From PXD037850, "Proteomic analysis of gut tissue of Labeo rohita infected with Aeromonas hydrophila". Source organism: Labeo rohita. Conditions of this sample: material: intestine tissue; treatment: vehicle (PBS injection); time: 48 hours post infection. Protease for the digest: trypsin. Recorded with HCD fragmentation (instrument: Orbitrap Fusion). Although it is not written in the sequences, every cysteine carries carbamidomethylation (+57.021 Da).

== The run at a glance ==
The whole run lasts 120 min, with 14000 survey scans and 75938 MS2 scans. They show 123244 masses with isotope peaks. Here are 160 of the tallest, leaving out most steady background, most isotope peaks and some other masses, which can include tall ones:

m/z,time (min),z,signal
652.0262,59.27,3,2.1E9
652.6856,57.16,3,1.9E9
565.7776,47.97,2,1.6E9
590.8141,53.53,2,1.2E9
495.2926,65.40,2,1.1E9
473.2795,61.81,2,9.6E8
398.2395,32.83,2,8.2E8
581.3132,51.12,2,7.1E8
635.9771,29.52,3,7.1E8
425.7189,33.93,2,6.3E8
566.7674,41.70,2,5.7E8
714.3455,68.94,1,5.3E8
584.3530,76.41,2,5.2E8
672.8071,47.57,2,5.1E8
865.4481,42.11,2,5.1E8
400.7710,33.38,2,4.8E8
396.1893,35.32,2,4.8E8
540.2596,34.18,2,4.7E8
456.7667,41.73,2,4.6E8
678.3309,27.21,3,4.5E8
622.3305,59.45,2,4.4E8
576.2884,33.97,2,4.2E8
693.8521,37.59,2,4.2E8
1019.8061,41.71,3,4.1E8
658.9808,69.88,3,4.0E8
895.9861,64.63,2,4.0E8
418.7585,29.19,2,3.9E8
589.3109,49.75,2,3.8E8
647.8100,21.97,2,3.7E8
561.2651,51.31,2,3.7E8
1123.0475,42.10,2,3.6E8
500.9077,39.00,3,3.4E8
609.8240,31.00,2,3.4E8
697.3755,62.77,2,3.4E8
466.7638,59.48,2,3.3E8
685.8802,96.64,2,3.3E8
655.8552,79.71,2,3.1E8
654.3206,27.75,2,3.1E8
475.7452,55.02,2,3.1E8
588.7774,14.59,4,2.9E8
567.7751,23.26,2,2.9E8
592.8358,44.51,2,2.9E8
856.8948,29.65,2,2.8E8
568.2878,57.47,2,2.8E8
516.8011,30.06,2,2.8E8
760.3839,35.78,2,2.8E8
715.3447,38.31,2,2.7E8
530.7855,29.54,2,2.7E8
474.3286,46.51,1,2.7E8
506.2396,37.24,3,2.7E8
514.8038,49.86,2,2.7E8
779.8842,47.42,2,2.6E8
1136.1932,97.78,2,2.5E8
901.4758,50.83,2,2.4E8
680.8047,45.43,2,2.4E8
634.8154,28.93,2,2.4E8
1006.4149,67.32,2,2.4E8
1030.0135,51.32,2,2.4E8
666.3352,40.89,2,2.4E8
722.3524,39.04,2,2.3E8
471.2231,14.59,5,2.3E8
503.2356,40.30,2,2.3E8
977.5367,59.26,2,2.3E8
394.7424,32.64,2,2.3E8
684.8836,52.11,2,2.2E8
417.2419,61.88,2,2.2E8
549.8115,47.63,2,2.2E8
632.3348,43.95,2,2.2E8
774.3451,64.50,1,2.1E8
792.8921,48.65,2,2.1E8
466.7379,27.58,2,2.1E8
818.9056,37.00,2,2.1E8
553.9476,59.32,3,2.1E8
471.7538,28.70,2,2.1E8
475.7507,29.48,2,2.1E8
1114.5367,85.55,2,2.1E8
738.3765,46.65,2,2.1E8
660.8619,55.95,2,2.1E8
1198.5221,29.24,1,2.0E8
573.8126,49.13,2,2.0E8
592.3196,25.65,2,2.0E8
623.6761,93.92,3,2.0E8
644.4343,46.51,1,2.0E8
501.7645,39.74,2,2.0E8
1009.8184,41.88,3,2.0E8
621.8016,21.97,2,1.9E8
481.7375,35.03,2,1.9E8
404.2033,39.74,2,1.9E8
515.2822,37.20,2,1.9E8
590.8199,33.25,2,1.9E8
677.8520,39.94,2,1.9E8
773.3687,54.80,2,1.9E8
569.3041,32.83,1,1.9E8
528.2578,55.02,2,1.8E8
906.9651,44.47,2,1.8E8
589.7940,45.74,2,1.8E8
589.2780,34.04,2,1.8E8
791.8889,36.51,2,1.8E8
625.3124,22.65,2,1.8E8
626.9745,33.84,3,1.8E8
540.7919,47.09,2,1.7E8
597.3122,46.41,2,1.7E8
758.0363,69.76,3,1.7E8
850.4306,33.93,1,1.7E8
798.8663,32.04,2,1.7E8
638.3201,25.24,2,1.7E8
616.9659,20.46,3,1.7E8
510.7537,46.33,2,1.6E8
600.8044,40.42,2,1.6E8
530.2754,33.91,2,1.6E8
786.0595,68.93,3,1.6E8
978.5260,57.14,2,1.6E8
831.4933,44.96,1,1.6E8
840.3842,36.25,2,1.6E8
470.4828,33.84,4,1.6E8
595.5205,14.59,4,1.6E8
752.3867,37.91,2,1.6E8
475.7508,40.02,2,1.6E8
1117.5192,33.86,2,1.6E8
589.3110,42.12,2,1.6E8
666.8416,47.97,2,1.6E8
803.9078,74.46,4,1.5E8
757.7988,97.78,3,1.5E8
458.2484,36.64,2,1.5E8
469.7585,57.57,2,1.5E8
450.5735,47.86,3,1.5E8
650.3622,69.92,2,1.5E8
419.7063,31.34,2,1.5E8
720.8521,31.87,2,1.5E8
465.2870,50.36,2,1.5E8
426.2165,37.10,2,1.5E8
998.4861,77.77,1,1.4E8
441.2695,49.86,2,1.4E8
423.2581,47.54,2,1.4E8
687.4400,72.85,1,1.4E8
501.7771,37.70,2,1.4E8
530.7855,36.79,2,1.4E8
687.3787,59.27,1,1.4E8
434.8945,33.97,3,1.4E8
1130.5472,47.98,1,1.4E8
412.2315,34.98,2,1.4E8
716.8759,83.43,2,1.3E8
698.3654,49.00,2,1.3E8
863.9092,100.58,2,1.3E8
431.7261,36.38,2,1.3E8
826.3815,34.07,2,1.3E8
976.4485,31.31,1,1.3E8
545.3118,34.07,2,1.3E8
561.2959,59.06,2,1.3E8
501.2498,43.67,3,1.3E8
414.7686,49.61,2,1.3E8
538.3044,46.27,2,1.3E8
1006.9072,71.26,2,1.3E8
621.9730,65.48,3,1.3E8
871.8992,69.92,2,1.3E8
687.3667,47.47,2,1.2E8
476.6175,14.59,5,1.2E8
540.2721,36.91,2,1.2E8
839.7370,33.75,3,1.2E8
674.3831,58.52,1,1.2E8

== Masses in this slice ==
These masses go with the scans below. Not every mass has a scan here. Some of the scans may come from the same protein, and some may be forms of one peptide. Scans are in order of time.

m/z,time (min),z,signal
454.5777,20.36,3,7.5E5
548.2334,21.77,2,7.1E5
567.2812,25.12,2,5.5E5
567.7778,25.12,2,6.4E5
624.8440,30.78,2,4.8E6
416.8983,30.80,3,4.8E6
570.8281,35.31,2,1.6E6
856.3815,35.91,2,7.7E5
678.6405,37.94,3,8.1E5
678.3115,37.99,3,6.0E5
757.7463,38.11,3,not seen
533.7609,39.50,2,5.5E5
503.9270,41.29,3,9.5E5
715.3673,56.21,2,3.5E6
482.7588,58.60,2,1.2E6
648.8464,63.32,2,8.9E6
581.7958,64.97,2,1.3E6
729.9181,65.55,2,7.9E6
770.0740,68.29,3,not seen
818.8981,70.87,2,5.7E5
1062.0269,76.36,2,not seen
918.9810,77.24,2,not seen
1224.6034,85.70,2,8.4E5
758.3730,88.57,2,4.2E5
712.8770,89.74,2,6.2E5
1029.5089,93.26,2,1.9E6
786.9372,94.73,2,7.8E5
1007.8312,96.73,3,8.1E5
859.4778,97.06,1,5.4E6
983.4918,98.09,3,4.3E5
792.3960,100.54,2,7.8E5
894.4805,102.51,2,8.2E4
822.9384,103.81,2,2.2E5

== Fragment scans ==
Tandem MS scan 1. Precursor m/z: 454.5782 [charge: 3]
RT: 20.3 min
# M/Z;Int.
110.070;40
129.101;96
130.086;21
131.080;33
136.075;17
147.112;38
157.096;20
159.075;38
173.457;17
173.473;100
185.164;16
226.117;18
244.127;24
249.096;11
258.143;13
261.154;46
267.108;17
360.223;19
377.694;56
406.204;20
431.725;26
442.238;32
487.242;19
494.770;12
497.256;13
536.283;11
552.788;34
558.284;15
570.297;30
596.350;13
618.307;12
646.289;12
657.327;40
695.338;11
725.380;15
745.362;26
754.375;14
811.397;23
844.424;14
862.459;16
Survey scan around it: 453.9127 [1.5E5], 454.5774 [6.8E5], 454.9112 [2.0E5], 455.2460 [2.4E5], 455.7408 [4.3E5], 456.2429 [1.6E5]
Peaks accounted for: y1 +K (147.112), y2 +N (261.154), y2^2 (131.080), y3 +V (360.223), y5 +HV (596.350), y6 +E (725.380), y7^2 +H (431.725), y9^2 +IE (552.788), b2 +TG (159.075), b3 +V (258.143), y1-18 (129.101), y1-17 (130.086), y2-17 (244.127), y7-18 (844.424), y8-18^2 (487.242), imm H (110.070)
Suggested sequence: TGVIEHEHVVNK 0.99
Source protein: PID domain-containing protein (H4Q32_002909, A0ABQ8MP81)

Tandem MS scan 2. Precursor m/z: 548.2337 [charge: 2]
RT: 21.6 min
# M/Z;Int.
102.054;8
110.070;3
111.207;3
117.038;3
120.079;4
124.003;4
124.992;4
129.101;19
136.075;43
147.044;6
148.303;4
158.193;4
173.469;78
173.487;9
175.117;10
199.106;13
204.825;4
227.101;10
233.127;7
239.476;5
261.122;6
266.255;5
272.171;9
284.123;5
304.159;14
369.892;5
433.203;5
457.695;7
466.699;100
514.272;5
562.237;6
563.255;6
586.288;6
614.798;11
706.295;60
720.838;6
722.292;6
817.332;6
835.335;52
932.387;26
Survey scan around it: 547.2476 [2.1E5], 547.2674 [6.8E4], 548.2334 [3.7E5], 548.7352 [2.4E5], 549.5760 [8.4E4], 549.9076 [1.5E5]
Peaks accounted for: y1 +R (175.117), y2 +E (304.159), y3 +E (433.203), y4 +E (562.237), y6 +GS (706.295), y7 +E (835.335), y8 +P (932.387), y8^2 (466.699), b2 +YP (261.122), y7-18 (817.332), y8-18^2 (457.695), a2 (233.127), internal PE-28 (199.106), internal PE (227.101), internal PEG (284.123), imm E (102.054), imm Y (136.075)
Suggested sequence: YPEGSEEER 0.99
Source protein: Protein-glutamine gamma-glutamyltransferase K (ROHU_033085, A0A498LCV7)

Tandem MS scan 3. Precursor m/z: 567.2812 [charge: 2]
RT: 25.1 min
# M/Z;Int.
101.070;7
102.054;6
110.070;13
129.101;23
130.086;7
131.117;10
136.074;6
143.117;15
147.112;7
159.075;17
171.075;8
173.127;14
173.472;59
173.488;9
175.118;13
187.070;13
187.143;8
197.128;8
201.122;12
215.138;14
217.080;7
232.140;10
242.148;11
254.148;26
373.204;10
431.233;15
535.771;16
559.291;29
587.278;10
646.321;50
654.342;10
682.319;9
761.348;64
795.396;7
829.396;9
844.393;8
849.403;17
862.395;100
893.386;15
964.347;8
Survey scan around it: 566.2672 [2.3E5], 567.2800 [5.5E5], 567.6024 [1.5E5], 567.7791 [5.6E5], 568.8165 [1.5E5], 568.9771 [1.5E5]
Peaks accounted for: y1 +R (175.118), y2 +G (232.140), y4 +AQ (431.233), y6 +GA (559.291), y7 +S (646.321), y8 +D (761.348), y9 +T (862.395), b2 +AS (159.075), b4 +IT (373.204), b3-18 (254.148), internal SI-28 (173.127), internal IT-28 (187.143), internal IT-18 (197.128), internal SI (201.122), internal IT (215.138), internal TD (217.080), imm Q (101.070)
Suggested sequence: ASITDSGAAQGR 0.99
Source protein: Rho guanine nucleotide exchange factor 1-like isoform X1 (ROHU_005020, A0A498NDL5)

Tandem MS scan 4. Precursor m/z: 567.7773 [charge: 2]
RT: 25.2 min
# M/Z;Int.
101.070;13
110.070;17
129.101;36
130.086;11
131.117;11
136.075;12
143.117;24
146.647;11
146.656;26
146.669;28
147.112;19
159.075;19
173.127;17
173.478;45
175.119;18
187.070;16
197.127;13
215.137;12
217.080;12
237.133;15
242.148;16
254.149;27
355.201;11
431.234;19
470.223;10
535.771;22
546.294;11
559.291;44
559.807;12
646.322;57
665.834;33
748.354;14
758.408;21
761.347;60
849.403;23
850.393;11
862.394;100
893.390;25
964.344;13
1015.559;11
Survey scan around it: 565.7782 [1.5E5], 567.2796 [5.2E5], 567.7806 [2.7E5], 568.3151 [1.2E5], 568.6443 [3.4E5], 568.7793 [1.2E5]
Peaks accounted for: y1 +R (175.119), y4 +AQG (431.234), y6 +GA (559.291), y7 +S (646.322), y8 +D (761.347), y9 +T (862.394), b2 +AS (159.075), b3-18 (254.149), b5-18 (470.223), imm Q (101.070)
Suggested sequence: ASITDSGAAQGR as its M+1 isotope 0.90
Source protein: Rho guanine nucleotide exchange factor 1-like isoform X1 (ROHU_005020, A0A498NDL5)

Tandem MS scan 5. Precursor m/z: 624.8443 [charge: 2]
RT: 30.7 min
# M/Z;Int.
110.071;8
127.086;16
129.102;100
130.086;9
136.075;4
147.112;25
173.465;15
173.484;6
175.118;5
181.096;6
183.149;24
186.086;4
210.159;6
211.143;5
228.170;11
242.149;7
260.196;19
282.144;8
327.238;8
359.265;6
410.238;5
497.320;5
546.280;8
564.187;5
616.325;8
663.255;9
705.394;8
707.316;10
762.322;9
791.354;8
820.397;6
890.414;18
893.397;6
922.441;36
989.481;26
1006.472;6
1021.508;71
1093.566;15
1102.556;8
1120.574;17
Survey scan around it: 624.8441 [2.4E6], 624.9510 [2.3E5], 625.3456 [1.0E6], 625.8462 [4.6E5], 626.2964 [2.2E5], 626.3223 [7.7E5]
Peaks accounted for: y1 +K (147.112), y2 +I (260.196), y3 +V (359.265), y6 +SCV (705.394), y8 +GC (922.441), y9 +V (1021.508), y10 +V (1120.574), b2 +KV (228.170), b3 +V (327.238), b7 (791.354), b8 +V (890.414), b9 +V (989.481), b10 +I (1102.556), y1-18 (129.102), y1-17 (130.086), b2-18 (210.159), b2-17 (211.143), p-17^2 (616.325)
Suggested sequence: KVVGCSCVVIK 0.99
Source protein: 40S ribosomal protein S12 (ROHU_034659, A0A498L6L1)

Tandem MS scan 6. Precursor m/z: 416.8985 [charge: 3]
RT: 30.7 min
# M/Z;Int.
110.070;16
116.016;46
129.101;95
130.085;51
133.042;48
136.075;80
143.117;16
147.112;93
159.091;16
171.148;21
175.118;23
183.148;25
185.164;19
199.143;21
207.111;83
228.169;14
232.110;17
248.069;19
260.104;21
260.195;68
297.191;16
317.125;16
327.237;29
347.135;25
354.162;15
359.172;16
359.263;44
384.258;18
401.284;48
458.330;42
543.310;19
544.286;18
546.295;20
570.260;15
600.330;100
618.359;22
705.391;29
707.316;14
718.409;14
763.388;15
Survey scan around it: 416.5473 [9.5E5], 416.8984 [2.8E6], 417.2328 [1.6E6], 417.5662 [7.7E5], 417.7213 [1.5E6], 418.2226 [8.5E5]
The same neutral mass as scan 5, at another charge and at about the same time. The peaks in common include scan 5's b2, b3, y1, y2, y3 and y6.
Peaks accounted for: y1 +K (147.112), y2 +I (260.195), y3 +V (359.263), y4 +V (458.330), y5 +C (618.359), y6 +S (705.391), b2 +KV (228.169), b3 +V (327.237), b4 +G (384.258), b5 +C (544.286), y1-18 (129.101), y1-17 (130.085), internal VGC (317.125), internal SCV (347.135), internal CVV (359.172), imm C(cam) (133.042)
Suggested sequence: KVVGCSCVVIK 0.99
Source protein: 40S ribosomal protein S12 (ROHU_034659, A0A498L6L1)

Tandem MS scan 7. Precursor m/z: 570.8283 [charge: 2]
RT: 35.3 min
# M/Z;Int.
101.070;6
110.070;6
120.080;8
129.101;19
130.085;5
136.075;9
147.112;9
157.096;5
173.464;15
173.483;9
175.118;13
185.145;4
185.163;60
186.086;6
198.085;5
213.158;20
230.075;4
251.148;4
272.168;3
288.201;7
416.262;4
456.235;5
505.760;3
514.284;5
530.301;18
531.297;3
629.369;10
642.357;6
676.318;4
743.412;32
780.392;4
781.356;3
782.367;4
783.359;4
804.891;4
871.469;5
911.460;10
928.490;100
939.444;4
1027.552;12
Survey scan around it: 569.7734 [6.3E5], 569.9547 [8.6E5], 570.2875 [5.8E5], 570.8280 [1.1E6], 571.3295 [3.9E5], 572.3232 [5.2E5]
Peaks accounted for: y1 +R (175.118), y2 +I (288.201), y3 +Q (416.262), y4 +N (530.301), y5 +V (629.369), y6 +N (743.412), y7 +Q (871.469), y8 +G (928.490), y9 +V (1027.552), y9^2 (514.284), b2 +IV (213.158), y8-17 (911.460), y8-17^2 (456.235), a2 (185.163), internal VG-28 (129.101), internal VG (157.096), internal GQ (186.086), imm Q (101.070)
Suggested sequence: IVGQNVNQIR 0.99
Source protein: Protein-glutamine gamma-glutamyltransferase K (ROHU_033085, A0A498LCV7)

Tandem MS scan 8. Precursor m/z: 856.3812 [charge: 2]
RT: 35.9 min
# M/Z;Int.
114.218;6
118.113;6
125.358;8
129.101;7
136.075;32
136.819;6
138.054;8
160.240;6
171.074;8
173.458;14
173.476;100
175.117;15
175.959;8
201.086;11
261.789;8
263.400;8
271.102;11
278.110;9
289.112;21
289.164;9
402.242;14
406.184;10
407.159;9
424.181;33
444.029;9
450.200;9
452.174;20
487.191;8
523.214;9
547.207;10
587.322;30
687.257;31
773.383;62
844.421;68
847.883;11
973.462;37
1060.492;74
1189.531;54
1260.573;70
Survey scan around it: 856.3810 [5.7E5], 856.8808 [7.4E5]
Peaks accounted for: y1 +R (175.117), y3 +IN (402.242), y6 +GGA (587.322), y8 +GE (773.383), y9 +A (844.421), y10 +E (973.462), y11 +S (1060.492), y12 +E (1189.531), y13 +A (1260.573), b4 (289.112), b5 +Y (452.174), b6 +A (523.214), b4-18 (271.102), a5 (424.181), internal AE (201.086), internal GGY (278.110), imm Y (136.075)
Suggested sequence: SSGGYAESEAGEGGAINR 0.99
Source protein: Sorting nexin (H4Q32_015086, A0ABQ8LQQ1)

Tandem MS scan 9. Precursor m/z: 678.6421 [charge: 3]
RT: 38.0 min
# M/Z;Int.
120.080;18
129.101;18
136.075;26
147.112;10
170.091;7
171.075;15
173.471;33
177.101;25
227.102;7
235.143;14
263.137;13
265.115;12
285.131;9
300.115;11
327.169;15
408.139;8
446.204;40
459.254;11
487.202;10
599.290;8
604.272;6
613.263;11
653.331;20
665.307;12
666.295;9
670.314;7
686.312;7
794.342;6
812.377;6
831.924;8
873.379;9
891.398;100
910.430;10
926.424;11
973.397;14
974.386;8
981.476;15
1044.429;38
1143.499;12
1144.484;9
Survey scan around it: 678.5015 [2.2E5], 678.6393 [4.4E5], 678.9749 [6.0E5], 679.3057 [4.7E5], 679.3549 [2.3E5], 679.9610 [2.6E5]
Peaks accounted for: y1 +K (147.112), y6 (665.307), y7 +E (794.342), y8 +P (891.398), y8^2 (446.204), b2 +FH (285.131), b6 (599.290), b10 (973.397), b10^2 (487.202), b11 +A (1044.429), b12 +V (1143.499), y1-18 (129.101), internal PE (227.102), imm F (120.080)
Suggested sequence: FHGVSASN(+0.98)GDAVPESNTESK 0.85
Source protein: Protein-glutamine gamma-glutamyltransferase K (ROHU_033085, A0A498LCV7)

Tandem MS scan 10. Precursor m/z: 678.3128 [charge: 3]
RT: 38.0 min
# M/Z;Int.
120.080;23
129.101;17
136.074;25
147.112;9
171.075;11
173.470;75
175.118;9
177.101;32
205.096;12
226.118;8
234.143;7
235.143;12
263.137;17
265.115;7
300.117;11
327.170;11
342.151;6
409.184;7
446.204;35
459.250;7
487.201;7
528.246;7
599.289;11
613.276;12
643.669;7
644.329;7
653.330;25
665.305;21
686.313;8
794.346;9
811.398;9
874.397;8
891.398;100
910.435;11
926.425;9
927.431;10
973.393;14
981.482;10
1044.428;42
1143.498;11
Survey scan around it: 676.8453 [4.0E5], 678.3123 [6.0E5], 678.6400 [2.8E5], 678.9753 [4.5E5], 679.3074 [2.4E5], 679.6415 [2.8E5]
Relative to scan 9, this peptide measures about 0.99 Da lighter. The peaks in common include that scan's b6, y1, y6, y7, y8 and y8^2.
Peaks accounted for: y1 +K (147.112), y2 +S (234.143), y6 (665.305), y7 +E (794.346), y8 +P (891.398), y8^2 (446.204), b3 +FHG (342.151), b6 +VSA (599.289), b7 +S (686.313), y1-18 (129.101), imm F (120.080)
Suggested sequence: FHGVSASNGDAVPESNTESK 0.90
Source protein: Protein-glutamine gamma-glutamyltransferase K (ROHU_033085, A0A498LCV7)

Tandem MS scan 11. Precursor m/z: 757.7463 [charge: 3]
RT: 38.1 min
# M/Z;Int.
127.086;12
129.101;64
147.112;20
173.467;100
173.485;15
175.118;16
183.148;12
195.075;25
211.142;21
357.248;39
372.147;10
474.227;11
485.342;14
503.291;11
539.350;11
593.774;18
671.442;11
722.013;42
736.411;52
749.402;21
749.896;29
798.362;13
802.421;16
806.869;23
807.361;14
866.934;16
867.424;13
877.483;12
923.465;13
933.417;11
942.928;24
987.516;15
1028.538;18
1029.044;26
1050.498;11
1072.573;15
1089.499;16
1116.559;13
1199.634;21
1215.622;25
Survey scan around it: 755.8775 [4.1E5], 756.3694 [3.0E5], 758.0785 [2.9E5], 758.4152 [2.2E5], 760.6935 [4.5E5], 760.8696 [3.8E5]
Peaks accounted for: y1 +K (147.112), y3 +PL (357.248), y4 +K (485.342), y6 +SV (671.442), y11 (1199.634), y15^2 (802.421), y16^2 +E (866.934), y17^2 +I (923.465), y19^2 +PL (1028.538), b5 (539.350), b10 (1072.573), y1-18 (129.101), y19^2+i (1029.044)
Suggested sequence: KSPLIETTTTGDNNQSVKPLK 0.90
Source protein: Protein phosphatase 1 regulatory subunit 12A (H4Q32_021597, A0ABQ8MR85)

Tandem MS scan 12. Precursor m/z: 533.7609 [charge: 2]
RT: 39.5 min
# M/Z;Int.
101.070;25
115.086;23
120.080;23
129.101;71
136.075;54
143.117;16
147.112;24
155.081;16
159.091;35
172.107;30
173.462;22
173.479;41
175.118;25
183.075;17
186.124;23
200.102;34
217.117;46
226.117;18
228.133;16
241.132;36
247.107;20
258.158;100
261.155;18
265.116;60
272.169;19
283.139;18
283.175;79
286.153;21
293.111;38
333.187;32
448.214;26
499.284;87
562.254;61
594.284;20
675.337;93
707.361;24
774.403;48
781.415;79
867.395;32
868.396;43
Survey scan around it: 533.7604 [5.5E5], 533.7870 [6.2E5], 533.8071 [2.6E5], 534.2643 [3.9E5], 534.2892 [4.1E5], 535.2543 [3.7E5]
Peaks accounted for: y1 +R (175.118), y3 +TG (333.187), y4 +D (448.214), y5 +N (562.254), y6 +L (675.337), y7 +V (774.403), b2 +EY (293.111), a2 (265.116), imm Y (136.075)
Suggested sequence: EYVLNDTGR 0.99
Source protein: Protein-glutamine gamma-glutamyltransferase K (ROHU_033085, A0A498LCV7)

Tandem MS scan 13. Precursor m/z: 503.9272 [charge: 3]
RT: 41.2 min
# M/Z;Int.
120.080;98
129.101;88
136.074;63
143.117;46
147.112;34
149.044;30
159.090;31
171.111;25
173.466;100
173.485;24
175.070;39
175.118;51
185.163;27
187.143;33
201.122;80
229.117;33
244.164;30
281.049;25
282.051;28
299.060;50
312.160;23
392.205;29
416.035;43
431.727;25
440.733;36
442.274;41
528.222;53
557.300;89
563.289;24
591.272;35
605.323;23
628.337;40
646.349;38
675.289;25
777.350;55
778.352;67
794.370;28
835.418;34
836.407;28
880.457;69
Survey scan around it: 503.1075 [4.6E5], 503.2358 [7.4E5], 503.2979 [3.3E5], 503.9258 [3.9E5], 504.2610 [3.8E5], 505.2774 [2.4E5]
Peaks accounted for: y1 +R (175.118), y5 (646.349), y6^2 +H (392.205), y7 +P (880.457), y7^2 (440.733), y5-18 (628.337), y7-18^2 (431.727), a2 (175.070)
Suggested sequence: DSVTLNPHTEIQR 0.90
Source protein: Tyrosine-protein kinase-like otk (H4Q32_028962, A0ABQ8LB81)

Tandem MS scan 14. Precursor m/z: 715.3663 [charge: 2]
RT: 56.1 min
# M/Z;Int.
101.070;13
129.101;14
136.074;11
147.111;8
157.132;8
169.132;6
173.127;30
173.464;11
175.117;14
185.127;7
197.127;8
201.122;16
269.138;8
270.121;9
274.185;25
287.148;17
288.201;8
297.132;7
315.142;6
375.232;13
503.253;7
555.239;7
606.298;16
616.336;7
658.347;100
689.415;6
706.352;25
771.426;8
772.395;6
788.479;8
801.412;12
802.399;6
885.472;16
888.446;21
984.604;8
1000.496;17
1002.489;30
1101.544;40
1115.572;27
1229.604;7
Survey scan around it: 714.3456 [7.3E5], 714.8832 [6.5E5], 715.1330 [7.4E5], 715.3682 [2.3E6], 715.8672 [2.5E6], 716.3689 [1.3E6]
Peaks accounted for: y1 +R (175.117), y2 +V (274.185), y4 +ND (503.253), y5 +I (616.336), y7 +GQ (801.412), y8 +S (888.446), y9 +N (1002.489), y10 +L (1115.572), b2 +QW (315.142), b2-18 (297.132), a1 (101.070), a2 (287.148), p-18^2 (706.352)
Suggested sequence: QWLNSGQINDVR 0.99
Source protein: Protein phosphatase 1 regulatory subunit 12A (H4Q32_021597, A0ABQ8MR85)

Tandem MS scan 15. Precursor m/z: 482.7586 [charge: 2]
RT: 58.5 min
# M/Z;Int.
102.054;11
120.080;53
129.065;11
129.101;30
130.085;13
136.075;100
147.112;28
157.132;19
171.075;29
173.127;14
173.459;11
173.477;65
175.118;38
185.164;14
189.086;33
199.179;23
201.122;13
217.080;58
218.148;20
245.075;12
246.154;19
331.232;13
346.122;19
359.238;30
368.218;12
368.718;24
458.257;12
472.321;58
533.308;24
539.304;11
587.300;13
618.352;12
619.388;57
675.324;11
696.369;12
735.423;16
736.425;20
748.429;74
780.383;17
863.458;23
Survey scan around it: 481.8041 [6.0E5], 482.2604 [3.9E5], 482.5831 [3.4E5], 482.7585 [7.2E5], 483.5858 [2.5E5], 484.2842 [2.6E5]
Peaks accounted for: y1 +R (175.118), y2 +A (246.154), y3 +L (359.238), y4 +L (472.321), y5 +F (619.388), y6 +E (748.429), y7 +D (863.458), b2 +TD (217.080), b3 +E (346.122), a2 (189.086), internal DE (245.075), imm E (102.054), imm F (120.080)
Suggested sequence: TDEFLLAR 0.99
Source protein: PID domain-containing protein (H4Q32_002909, A0ABQ8MP81)
Likely interfering peptide: KSEIEYYAMLAK, 3+, precursor 482.58. Ions: y1 (147.112), y2 (218.148), y3 (331.232), b4 (458.257), y5 (533.308), b5 (587.300), y6 (696.369)

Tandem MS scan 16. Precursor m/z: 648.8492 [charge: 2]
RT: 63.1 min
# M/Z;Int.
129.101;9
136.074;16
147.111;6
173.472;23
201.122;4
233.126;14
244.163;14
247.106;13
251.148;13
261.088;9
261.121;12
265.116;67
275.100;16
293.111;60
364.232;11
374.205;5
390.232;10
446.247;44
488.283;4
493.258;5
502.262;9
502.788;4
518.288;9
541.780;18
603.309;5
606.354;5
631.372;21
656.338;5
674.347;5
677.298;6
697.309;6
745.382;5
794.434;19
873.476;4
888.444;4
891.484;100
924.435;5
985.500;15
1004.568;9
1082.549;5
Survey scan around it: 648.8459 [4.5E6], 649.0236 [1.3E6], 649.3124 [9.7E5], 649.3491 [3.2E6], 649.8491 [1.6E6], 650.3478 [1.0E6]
Peaks accounted for: y1 +K (147.111), y4 +TAA (390.232), y5 +Q (518.288), y6 +L (631.372), y7 +Y (794.434), y8 +P (891.484), y8^2 (446.247), y9 +L (1004.568), y9^2 (502.788), b2 +EY (293.111), y1-18 (129.101), y2-17 (201.122), y8-18 (873.476), b2-18 (275.100), a2 (265.116), internal PY-28 (233.126), internal PY (261.121), internal YLP (374.205), internal PYLQ (502.262), internal PYLQT (603.309), internal PYLQTA (674.347), imm Y (136.074)
Suggested sequence: EYLPYLQTAAK 0.90
Source protein: C-factor-like protein (ROHU_034259, A0A498LEY8)

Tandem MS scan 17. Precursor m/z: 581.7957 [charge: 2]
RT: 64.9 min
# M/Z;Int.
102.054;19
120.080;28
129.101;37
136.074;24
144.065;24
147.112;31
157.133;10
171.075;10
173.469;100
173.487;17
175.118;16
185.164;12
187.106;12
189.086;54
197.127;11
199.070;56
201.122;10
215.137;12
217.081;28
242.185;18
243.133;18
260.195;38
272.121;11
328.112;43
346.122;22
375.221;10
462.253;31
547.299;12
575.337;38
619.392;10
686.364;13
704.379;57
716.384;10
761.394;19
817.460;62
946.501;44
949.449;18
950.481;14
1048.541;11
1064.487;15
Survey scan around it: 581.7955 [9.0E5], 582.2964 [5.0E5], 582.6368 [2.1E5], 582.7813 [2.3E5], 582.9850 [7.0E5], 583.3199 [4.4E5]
Peaks accounted for: y1 +K (147.112), y2 +L (260.195), y3 +D (375.221), y4 +S (462.253), y5 +L (575.337), y6 +E (704.379), y7 +L (817.460), y8 +E (946.501), b2 +DT (217.081), b3 +E (346.122), y1-18 (129.101), y2-18 (242.185), y6-18 (686.364), b2-18 (199.070), b3-18 (328.112), a2 (189.086), internal LS (201.122), internal EL-28 (215.137), internal EL (243.133), imm E (102.054)
Suggested sequence: DTELELSDLK 0.99
Source protein: Protein phosphatase 1 regulatory subunit 12A (H4Q32_021597, A0ABQ8MR85)
Likely interfering peptide: VDGMDVLCVR, 2+, precursor 582.28. Ions: y1 (175.118), b3 (272.121), y4 (547.299), y6 (761.394), y8 (949.449), y9 (1064.487)

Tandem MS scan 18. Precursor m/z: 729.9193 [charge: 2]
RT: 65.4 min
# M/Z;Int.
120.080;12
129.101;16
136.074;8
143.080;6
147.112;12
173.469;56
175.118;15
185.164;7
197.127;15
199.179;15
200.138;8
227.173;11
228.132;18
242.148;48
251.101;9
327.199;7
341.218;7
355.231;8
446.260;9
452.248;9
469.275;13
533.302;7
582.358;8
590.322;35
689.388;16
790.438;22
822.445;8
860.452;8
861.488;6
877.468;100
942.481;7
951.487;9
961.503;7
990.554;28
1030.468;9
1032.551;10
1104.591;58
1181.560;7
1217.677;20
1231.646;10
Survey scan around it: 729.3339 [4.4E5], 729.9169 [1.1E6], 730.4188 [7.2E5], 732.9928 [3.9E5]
Peaks accounted for: y1 +R (175.118), y5 (533.302), y6 +G (590.322), y7 +V (689.388), y8 +T (790.438), y9 +S (877.468), y10 +I (990.554), y11 +N (1104.591), y12 +I (1217.677), b2 +AA (143.080), b3 +V (242.148), b4 +I (355.231), b5 +N (469.275), b6 +I (582.358), b5-17 (452.248), internal IN-28 (200.138), internal IN (228.132), internal VIN (327.199), internal INI (341.218)
Suggested sequence: AAVINISTVGGSITR 0.99
Source protein: C-factor-like protein (ROHU_034259, A0A498LEY8)

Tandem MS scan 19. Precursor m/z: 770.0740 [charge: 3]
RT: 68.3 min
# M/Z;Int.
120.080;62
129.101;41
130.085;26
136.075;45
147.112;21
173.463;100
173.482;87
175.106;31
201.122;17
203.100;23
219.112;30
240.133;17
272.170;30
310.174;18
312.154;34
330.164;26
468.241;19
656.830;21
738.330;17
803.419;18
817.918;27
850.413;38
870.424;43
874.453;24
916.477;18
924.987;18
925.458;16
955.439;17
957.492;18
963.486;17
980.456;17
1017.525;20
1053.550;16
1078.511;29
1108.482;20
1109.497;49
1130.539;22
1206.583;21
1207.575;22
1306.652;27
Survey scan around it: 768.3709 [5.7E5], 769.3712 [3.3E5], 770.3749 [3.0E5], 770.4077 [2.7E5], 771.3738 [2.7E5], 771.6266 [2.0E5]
Peaks accounted for: y1 +K (147.112), y2 +Y (310.174), y12 (1306.652), y15^2 +TNI (817.918), y16^2 +I (874.453), y17^2 +T (924.987), y20^2 +GSL (1053.550), b2 +TT (203.100), y1-18 (129.101), y1-17 (130.085), y17-17^2 (916.477), a2 (175.106), imm Y (136.075)
Suggested sequence: TTGSLTITNISTEHTGLTGLYK 0.90
Source protein: Tyrosine-protein kinase-like otk (H4Q32_028962, A0ABQ8LB81)

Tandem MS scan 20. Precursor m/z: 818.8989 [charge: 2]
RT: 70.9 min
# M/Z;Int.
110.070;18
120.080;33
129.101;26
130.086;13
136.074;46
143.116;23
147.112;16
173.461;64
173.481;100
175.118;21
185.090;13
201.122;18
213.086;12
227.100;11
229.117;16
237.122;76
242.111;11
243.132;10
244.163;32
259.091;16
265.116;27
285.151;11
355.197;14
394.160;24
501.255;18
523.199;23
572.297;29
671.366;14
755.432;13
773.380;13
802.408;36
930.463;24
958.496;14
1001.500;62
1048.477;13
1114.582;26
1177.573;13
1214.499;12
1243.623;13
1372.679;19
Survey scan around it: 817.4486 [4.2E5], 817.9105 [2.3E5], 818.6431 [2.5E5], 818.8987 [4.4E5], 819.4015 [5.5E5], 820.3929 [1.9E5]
Peaks accounted for: y1 +K (147.112), y2 +P (244.163), y5 +AEQ (572.297), y6 +V (671.366), y7 +M (802.408), y8 +Q (930.463), y9 +A (1001.500), y9^2 (501.255), y10 +I (1114.582), y11 +E (1243.623), b2 +TY (265.116), b3 +E (394.160), b4 +E (523.199), y1-18 (129.101), y1-17 (130.086), y3-17 (355.197), a2 (237.122), internal EI (243.132), internal EE (259.091), imm Y (136.074)
Suggested sequence: TYEEIAQMVAEQPK 0.99
Source protein: Sorting nexin (H4Q32_015086, A0ABQ8LQQ1)

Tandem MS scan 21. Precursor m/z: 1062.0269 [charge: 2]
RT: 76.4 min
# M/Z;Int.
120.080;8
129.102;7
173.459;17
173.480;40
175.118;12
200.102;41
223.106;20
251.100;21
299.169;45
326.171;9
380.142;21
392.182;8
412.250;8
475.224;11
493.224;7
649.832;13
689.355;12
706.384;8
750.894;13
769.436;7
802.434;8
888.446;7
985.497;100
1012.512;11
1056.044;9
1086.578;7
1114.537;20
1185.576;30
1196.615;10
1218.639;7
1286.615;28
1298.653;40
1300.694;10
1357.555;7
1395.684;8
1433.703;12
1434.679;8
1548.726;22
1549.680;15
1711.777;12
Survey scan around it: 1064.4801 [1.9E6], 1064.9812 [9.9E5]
Peaks accounted for: y1 +R (175.118), y8 (888.446), y9 +P (985.497), y10 +E (1114.537), y11 +A (1185.576), y12 +T (1286.615), y13 +F (1433.703), y14 +D (1548.726), y15 +Y (1711.777), b2 +AQ (200.102), b3 +V (299.169), b4 +L (412.250), internal LYD (392.182), imm F (120.080)
Suggested sequence: AQVLYDFTAEPGNNELSVR 0.99
Source protein: Sorting nexin (H4Q32_015086, A0ABQ8LQQ1)

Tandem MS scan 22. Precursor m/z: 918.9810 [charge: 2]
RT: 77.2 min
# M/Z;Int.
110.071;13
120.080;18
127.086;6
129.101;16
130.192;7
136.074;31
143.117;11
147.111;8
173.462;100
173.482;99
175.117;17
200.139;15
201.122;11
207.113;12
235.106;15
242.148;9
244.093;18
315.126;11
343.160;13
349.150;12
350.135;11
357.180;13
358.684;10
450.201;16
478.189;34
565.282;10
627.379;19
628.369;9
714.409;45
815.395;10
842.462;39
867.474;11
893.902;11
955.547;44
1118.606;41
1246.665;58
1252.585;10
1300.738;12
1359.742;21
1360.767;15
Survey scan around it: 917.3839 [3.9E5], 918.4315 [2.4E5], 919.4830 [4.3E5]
Peaks accounted for: y1 +R (175.117), y5 (627.379), y6 +S (714.409), y7 +Q (842.462), y8 +L (955.547), y9 +Y (1118.606), y10 +Q (1246.665), y11 +I (1359.742), b2 +YA (235.106), b3 +N (349.150), b4 +E (478.189), a2 (207.113), internal IQ (242.148), internal NE (244.093), internal ANE (315.126), imm Y (136.074)
Suggested sequence: YANEIQYLQSPEILR 0.99
Source protein: Rho guanine nucleotide exchange factor 1-like isoform X1 (ROHU_005020, A0A498NDL5)

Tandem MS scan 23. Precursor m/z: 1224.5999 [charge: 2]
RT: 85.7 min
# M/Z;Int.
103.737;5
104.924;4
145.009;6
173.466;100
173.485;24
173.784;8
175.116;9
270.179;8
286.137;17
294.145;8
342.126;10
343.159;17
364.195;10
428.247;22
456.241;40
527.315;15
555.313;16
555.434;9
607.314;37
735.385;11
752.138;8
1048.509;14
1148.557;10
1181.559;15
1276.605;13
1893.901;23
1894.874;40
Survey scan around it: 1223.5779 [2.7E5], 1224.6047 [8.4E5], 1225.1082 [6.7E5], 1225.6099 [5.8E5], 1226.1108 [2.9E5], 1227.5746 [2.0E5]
Peaks accounted for: y1 +R (175.116), y5 (607.314), y6 +Q (735.385), y9 +NQA (1048.509), y11 +EV (1276.605), y16 (1893.901), b3 +GEV (286.137), b4 +G (343.159), b5 +L (456.241), b6 +V (555.313), a5 (428.247), a6 (527.315), internal VGL (270.179), internal PED (342.126)
Suggested sequence: GEVGLVPEDYIEVNQAQPFTSR 0.90
Source protein: Sorting nexin (H4Q32_015086, A0ABQ8LQQ1)

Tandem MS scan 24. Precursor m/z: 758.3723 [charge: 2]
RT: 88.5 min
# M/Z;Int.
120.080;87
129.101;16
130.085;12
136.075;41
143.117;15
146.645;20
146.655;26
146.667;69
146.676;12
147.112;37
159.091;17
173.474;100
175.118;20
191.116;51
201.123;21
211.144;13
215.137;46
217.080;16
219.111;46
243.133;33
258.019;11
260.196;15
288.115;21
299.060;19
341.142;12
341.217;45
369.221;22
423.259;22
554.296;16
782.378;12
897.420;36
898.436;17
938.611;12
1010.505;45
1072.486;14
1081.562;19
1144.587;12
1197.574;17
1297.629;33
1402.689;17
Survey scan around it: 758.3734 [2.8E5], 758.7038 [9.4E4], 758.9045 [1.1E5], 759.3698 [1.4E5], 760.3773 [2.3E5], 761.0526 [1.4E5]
Peaks accounted for: y1 +K (147.112), y2 +L (260.196), y3 +Y (423.259), y4 +M (554.296), y7 +DEV (897.420), y8 +L (1010.505), y9 +A (1081.562), y11 +TD (1297.629), b2 +FA (219.111), y1-18 (129.101), y1-17 (130.085), a2 (191.116), internal ATD (288.115), imm F (120.080), imm Y (136.075)
Suggested sequence: FATDALDEVMYLK 0.99
Source protein: Rho guanine nucleotide exchange factor 1-like isoform X1 (ROHU_005020, A0A498NDL5)

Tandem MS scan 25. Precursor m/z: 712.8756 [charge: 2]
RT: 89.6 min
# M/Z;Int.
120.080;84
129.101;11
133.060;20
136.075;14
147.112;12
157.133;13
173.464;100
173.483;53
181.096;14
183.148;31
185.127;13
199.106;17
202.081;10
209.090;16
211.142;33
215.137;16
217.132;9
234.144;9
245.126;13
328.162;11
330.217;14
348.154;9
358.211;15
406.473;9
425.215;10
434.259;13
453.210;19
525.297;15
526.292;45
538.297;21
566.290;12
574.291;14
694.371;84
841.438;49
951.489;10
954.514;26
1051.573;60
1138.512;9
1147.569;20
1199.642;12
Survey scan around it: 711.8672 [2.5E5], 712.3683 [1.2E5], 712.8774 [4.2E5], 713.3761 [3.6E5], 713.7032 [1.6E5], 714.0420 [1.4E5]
Peaks accounted for: y1 +K (147.112), y2 +S (234.144), y4 +SI (434.259), y6 +PY (694.371), y7 +F (841.438), y8 +L (954.514), y9 +P (1051.573), y9^2 (526.292), y1-18 (129.101), b2-18 (209.090), b4-18 (453.210), b5-18 (566.290), a2 (199.106), internal PL-28 (183.148), internal PL (211.142), internal PF-28 (217.132), internal PF (245.126), internal PYS (348.154), internal FPL (358.211), imm F (120.080), imm Y (136.075)
Suggested sequence: EPFPLFPYSISK 0.99
Source protein: C-factor-like protein (ROHU_034259, A0A498LEY8)

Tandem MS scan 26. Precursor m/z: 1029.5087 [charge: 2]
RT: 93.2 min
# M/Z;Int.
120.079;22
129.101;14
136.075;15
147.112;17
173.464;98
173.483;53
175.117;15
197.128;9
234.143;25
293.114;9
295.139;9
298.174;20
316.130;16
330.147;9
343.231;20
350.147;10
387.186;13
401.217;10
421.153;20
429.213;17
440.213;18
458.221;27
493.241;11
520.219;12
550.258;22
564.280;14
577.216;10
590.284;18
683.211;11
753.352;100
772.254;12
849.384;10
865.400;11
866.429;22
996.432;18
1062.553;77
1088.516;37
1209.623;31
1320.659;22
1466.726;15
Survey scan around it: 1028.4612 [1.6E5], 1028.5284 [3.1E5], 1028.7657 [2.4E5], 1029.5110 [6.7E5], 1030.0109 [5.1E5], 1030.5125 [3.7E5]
Peaks accounted for: y1 +K (147.112), y2 +S (234.143), y4 +CV (493.241), y6 +PY (753.352), y7 +L (866.429), y9 +PV (1062.553), y10 +F (1209.623), y12 +EQ (1466.726), b3 +MPS (316.130), b4 +L (429.213), b7 +YEQ (849.384), b8 +F (996.432), y1-18 (129.101), y11-17 (1320.659), a4 (401.217), internal PV (197.128), internal PSL (298.174), internal PYC (421.153), internal PYCV (520.219), imm F (120.079), imm Y (136.075)
Suggested sequence: MPSLYEQFPVLPYCVSK 0.99
Source protein: C-factor-like protein (ROHU_034259, A0A498LEY8)

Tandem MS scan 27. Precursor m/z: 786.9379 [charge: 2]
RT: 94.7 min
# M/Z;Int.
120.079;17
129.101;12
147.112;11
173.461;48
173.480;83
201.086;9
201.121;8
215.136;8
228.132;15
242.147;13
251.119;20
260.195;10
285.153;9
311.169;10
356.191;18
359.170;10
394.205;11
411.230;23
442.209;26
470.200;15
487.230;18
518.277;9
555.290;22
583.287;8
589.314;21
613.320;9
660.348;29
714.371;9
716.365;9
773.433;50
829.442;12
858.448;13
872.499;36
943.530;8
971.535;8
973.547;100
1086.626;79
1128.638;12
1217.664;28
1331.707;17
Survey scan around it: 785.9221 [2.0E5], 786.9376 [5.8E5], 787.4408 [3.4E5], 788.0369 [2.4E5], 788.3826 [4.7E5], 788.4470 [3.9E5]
Peaks accounted for: y1 +K (147.112), y2 +L (260.195), y4 +EE (518.277), y5 +A (589.314), y6 +A (660.348), y7 +L (773.433), y8 +V (872.499), y9 +T (973.547), y10 +L (1086.626), y11 +M (1217.664), y12 +N (1331.707), b3 +AGL (242.147), b4 +N (356.191), b5 +M (487.230), y1-18 (129.101), b5-17 (470.200), b6-17 (583.287), internal AE (201.086), internal TV (201.121), internal LT (215.136), internal LN (228.132), internal GLN (285.153), internal LNM (359.170)
Suggested sequence: AGLNMLTVLAAEELK 0.99
Source protein: C-factor-like protein (ROHU_034259, A0A498LEY8)

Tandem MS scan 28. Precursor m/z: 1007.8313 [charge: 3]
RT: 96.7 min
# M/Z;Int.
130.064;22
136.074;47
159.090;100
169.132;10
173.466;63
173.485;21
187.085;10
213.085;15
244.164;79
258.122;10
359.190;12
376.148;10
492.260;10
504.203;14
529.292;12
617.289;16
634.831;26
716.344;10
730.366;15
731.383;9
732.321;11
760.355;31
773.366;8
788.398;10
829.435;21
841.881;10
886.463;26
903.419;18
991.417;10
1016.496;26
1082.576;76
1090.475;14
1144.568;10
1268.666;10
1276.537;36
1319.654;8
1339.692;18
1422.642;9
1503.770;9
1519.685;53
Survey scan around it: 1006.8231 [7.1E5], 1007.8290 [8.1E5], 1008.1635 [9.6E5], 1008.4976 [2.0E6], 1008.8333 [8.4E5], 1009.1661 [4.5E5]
Peaks accounted for: y2 +PK (244.164), y3 +D (359.190), y5 +VA (529.292), y7 +CV (788.398), y8 +D (903.419), y9 +L (1016.496), y10 +Q (1144.568), y12 +DY (1422.642), y13 +P (1519.685), y13^2 (760.355), y14^2 +Y (841.881), b7 (730.366), b8 +V (829.435), b9 +G (886.463), b11 +PV (1082.576), b12 +W (1268.666), b13 +A (1339.692), internal PD (213.085), internal WA (258.122), internal YPD (376.148), internal PDYQ (504.203), internal PDYQL (617.289), imm Y (136.074), imm W (159.090)
Suggested sequence: LPIYGGEVGPVWAYPDYQLDCVVADPK 0.99
Source protein: a variant or close relative of Sorting nexin (H4Q32_015086, A0ABQ8LQQ1)

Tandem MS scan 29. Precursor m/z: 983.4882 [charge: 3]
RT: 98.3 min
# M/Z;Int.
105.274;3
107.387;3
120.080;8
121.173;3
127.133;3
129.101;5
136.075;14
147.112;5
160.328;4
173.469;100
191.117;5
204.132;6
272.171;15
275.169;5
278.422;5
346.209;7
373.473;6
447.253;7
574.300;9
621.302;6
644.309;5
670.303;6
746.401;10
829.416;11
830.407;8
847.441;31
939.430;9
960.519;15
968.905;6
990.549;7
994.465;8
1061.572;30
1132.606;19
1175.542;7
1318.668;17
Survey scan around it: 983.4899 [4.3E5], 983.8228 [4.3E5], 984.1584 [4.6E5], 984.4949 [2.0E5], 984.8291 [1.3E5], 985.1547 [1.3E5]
Peaks accounted for: y1 +K (147.112), y2 +G (204.132), y3 +A (275.169), y4 +A (346.209), y5 +T (447.253), y8 +DAL (746.401), y10 +LT (960.519), y11 +T (1061.572), y12 +A (1132.606), y14 +GE (1318.668), b5 (574.300), b8 +SSV (847.441), y1-18 (129.101), b6-17 (644.309), b8-18 (829.416), b8-17 (830.407), a2 (191.117), imm F (120.080), imm Y (136.075)
Suggested sequence: AFQNLSSVFISSGYEGEATLTDALTAAGK 0.90
Source protein: Sorting nexin (H4Q32_015086, A0ABQ8LQQ1)

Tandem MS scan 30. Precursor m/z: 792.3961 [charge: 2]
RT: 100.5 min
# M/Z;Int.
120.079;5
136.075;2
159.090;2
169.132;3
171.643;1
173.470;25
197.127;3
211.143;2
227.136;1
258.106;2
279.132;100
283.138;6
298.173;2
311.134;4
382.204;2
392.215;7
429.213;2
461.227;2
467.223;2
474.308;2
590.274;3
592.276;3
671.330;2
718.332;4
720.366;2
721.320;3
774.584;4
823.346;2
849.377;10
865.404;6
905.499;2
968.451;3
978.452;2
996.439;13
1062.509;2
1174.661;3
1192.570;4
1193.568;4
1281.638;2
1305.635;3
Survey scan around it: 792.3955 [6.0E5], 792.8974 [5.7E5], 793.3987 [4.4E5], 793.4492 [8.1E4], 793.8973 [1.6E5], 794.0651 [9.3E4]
Against scan 26, the neutral mass is about 474.23 Da lighter. Recurring here: that scan's b4, b7 and b8. Shifted by that mass: that scan's y6 to 279.132 (y2 here).
Peaks accounted for: y2 +PY (279.132), y3 +L (392.215), b4 (429.213), b5 +Y (592.276), b6 +E (721.320), b7 +Q (849.377), b8 +F (996.439), b10 +PV (1192.570), b11 +L (1305.635), a8 (968.451), internal PV-28 (169.132), internal PV (197.127), internal LP (211.143), internal EQ (258.106), internal PSL (298.173), internal PSLYE (590.274), internal PSLYEQ (718.332), imm F (120.079), imm Y (136.075), b10+i (1193.568)
Suggested sequence: MPSLYEQFPVLPY 0.99
Source protein: C-factor-like protein (ROHU_034259, A0A498LEY8)

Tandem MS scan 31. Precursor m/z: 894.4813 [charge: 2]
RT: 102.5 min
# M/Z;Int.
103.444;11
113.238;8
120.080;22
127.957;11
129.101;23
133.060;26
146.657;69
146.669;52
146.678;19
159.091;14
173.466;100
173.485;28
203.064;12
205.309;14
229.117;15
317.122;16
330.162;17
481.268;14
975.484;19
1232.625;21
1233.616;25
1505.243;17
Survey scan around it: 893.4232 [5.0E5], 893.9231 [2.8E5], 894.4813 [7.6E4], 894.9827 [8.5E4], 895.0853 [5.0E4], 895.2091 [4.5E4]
Peaks accounted for: y8 (975.484), y11 +SGI (1232.625), b2 +DL (229.117), b3 +T (330.162)
Suggested sequence: DLTLLSGIVEEAMIQR 0.75
Source protein: Bridging integrator 2 (H4Q32_012252, A0ABQ8MLF7), if the peptide is right

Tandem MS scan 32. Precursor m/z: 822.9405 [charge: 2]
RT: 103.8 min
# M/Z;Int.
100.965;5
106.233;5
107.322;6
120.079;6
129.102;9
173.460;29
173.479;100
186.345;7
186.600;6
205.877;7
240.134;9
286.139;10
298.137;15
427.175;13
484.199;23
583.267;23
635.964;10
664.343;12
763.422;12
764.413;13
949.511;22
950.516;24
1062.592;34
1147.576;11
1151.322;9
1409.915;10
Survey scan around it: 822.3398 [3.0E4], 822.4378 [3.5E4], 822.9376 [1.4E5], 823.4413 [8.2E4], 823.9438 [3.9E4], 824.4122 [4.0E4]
Peaks accounted for: y6 (664.343), y9 +SVV (949.511), y10 +L (1062.592), b3 +(-17.03)-QSV (298.137), b4 +E (427.175), b5 +G (484.199), b6 +V (583.267), y1-18 (129.102), internal VEG (286.139), y9+i (950.516)
Suggested sequence: (-17.03)-QSVEGVLSVVSSLTEK 0.90
Source protein: C-factor-like protein (ROHU_034259, A0A498LEY8)

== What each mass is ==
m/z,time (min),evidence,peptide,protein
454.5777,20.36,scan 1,TGVIEHEHVVNK,PID domain-containing protein (A0ABQ8MP81)
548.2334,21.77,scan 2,YPEGSEEER,Protein-glutamine gamma-glutamyltransferase K (A0A498LCV7)
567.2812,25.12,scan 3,ASITDSGAAQGR,Rho guanine nucleotide exchange factor 1-like isoform X1 (A0A498NDL5)
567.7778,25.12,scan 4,ASITDSGAAQGR as its M+1 isotope,Rho guanine nucleotide exchange factor 1-like isoform X1 (A0A498NDL5)
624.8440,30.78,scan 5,KVVGCSCVVIK,40S ribosomal protein S12 (A0A498L6L1)
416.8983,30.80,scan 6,KVVGCSCVVIK,40S ribosomal protein S12 (A0A498L6L1)
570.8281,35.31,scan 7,IVGQNVNQIR,Protein-glutamine gamma-glutamyltransferase K (A0A498LCV7)
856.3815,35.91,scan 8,SSGGYAESEAGEGGAINR,Sorting nexin (A0ABQ8LQQ1)
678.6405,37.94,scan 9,FHGVSASN(+0.98)GDAVPESNTESK,Protein-glutamine gamma-glutamyltransferase K (A0A498LCV7)
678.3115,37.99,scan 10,FHGVSASNGDAVPESNTESK,Protein-glutamine gamma-glutamyltransferase K (A0A498LCV7)
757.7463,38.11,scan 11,KSPLIETTTTGDNNQSVKPLK,Protein phosphatase 1 regulatory subunit 12A (A0ABQ8MR85)
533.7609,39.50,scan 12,EYVLNDTGR,Protein-glutamine gamma-glutamyltransferase K (A0A498LCV7)
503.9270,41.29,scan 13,DSVTLNPHTEIQR,Tyrosine-protein kinase-like otk (A0ABQ8LB81)
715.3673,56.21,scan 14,QWLNSGQINDVR,Protein phosphatase 1 regulatory subunit 12A (A0ABQ8MR85)
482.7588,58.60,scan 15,TDEFLLAR,PID domain-containing protein (A0ABQ8MP81)
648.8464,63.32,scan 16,EYLPYLQTAAK,C-factor-like protein (A0A498LEY8)
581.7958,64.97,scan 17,DTELELSDLK,Protein phosphatase 1 regulatory subunit 12A (A0ABQ8MR85)
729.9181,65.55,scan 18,AAVINISTVGGSITR,C-factor-like protein (A0A498LEY8)
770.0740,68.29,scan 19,TTGSLTITNISTEHTGLTGLYK,Tyrosine-protein kinase-like otk (A0ABQ8LB81)
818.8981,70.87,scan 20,TYEEIAQMVAEQPK,Sorting nexin (A0ABQ8LQQ1)
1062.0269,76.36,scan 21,AQVLYDFTAEPGNNELSVR,Sorting nexin (A0ABQ8LQQ1)
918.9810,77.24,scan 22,YANEIQYLQSPEILR,Rho guanine nucleotide exchange factor 1-like isoform X1 (A0A498NDL5)
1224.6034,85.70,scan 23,GEVGLVPEDYIEVNQAQPFTSR,Sorting nexin (A0ABQ8LQQ1)
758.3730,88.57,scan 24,FATDALDEVMYLK,Rho guanine nucleotide exchange factor 1-like isoform X1 (A0A498NDL5)
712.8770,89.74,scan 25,EPFPLFPYSISK,C-factor-like protein (A0A498LEY8)
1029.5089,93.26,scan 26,MPSLYEQFPVLPYCVSK,C-factor-like protein (A0A498LEY8)
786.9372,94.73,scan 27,AGLNMLTVLAAEELK,C-factor-like protein (A0A498LEY8)
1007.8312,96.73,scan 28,LPIYGGEVGPVWAYPDYQLDCVVADPK,a variant or close relative of Sorting nexin (A0ABQ8LQQ1)
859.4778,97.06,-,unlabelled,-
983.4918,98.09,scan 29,AFQNLSSVFISSGYEGEATLTDALTAAGK,Sorting nexin (A0ABQ8LQQ1)
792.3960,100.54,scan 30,MPSLYEQFPVLPY,C-factor-like protein (A0A498LEY8)
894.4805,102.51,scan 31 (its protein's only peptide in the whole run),DLTLLSGIVEEAMIQR (uncertain),"Bridging integrator 2 (A0ABQ8MLF7), if the peptide is right (rests on one peptide)"
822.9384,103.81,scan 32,(-17.03)-QSVEGVLSVVSSLTEK,C-factor-like protein (A0A498LEY8)

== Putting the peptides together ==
- Scans 1 and 15: 2 peptides of PID domain-containing protein (H4Q32_002909, A0ABQ8MP81). These scans cover residues 49-56 and 123-134 of its 803 residues.
- Scans 2, 7, 9, 10 and 12: 4 peptides of Protein-glutamine gamma-glutamyltransferase K (ROHU_033085, A0A498LCV7). These scans cover residues 81-100, 251-260, 320-328 and 601-609 of its 846 residues.
- Scans 3, 4, 22 and 24: 3 peptides of Rho guanine nucleotide exchange factor 1-like isoform X1 (ROHU_005020, A0A498NDL5). These scans cover residues 620-634, 777-788 and 1400-1412 of its 1525 residues.
- Scans 8, 20, 21, 23, 28 and 29: 6 peptides of Sorting nexin (H4Q32_015086, A0ABQ8LQQ1) or of its close relatives.
- Scans 11, 14 and 17: 3 peptides of Protein phosphatase 1 regulatory subunit 12A (H4Q32_021597, A0ABQ8MR85). These scans cover residues 212-223, 328-348 and 1039-1048 of its 1133 residues.
- Scans 13 and 19: 2 peptides of Tyrosine-protein kinase-like otk (H4Q32_028962, A0ABQ8LB81). These scans cover residues 163-175 and 319-340 of its 361 residues.
- Scans 16, 18, 25, 26, 27, 30 and 32: 7 peptides of C-factor-like protein (ROHU_034259, A0A498LEY8). These scans cover residues 642-652, 664-710, 1290-1301 and 1336-1351 of its 1366 residues.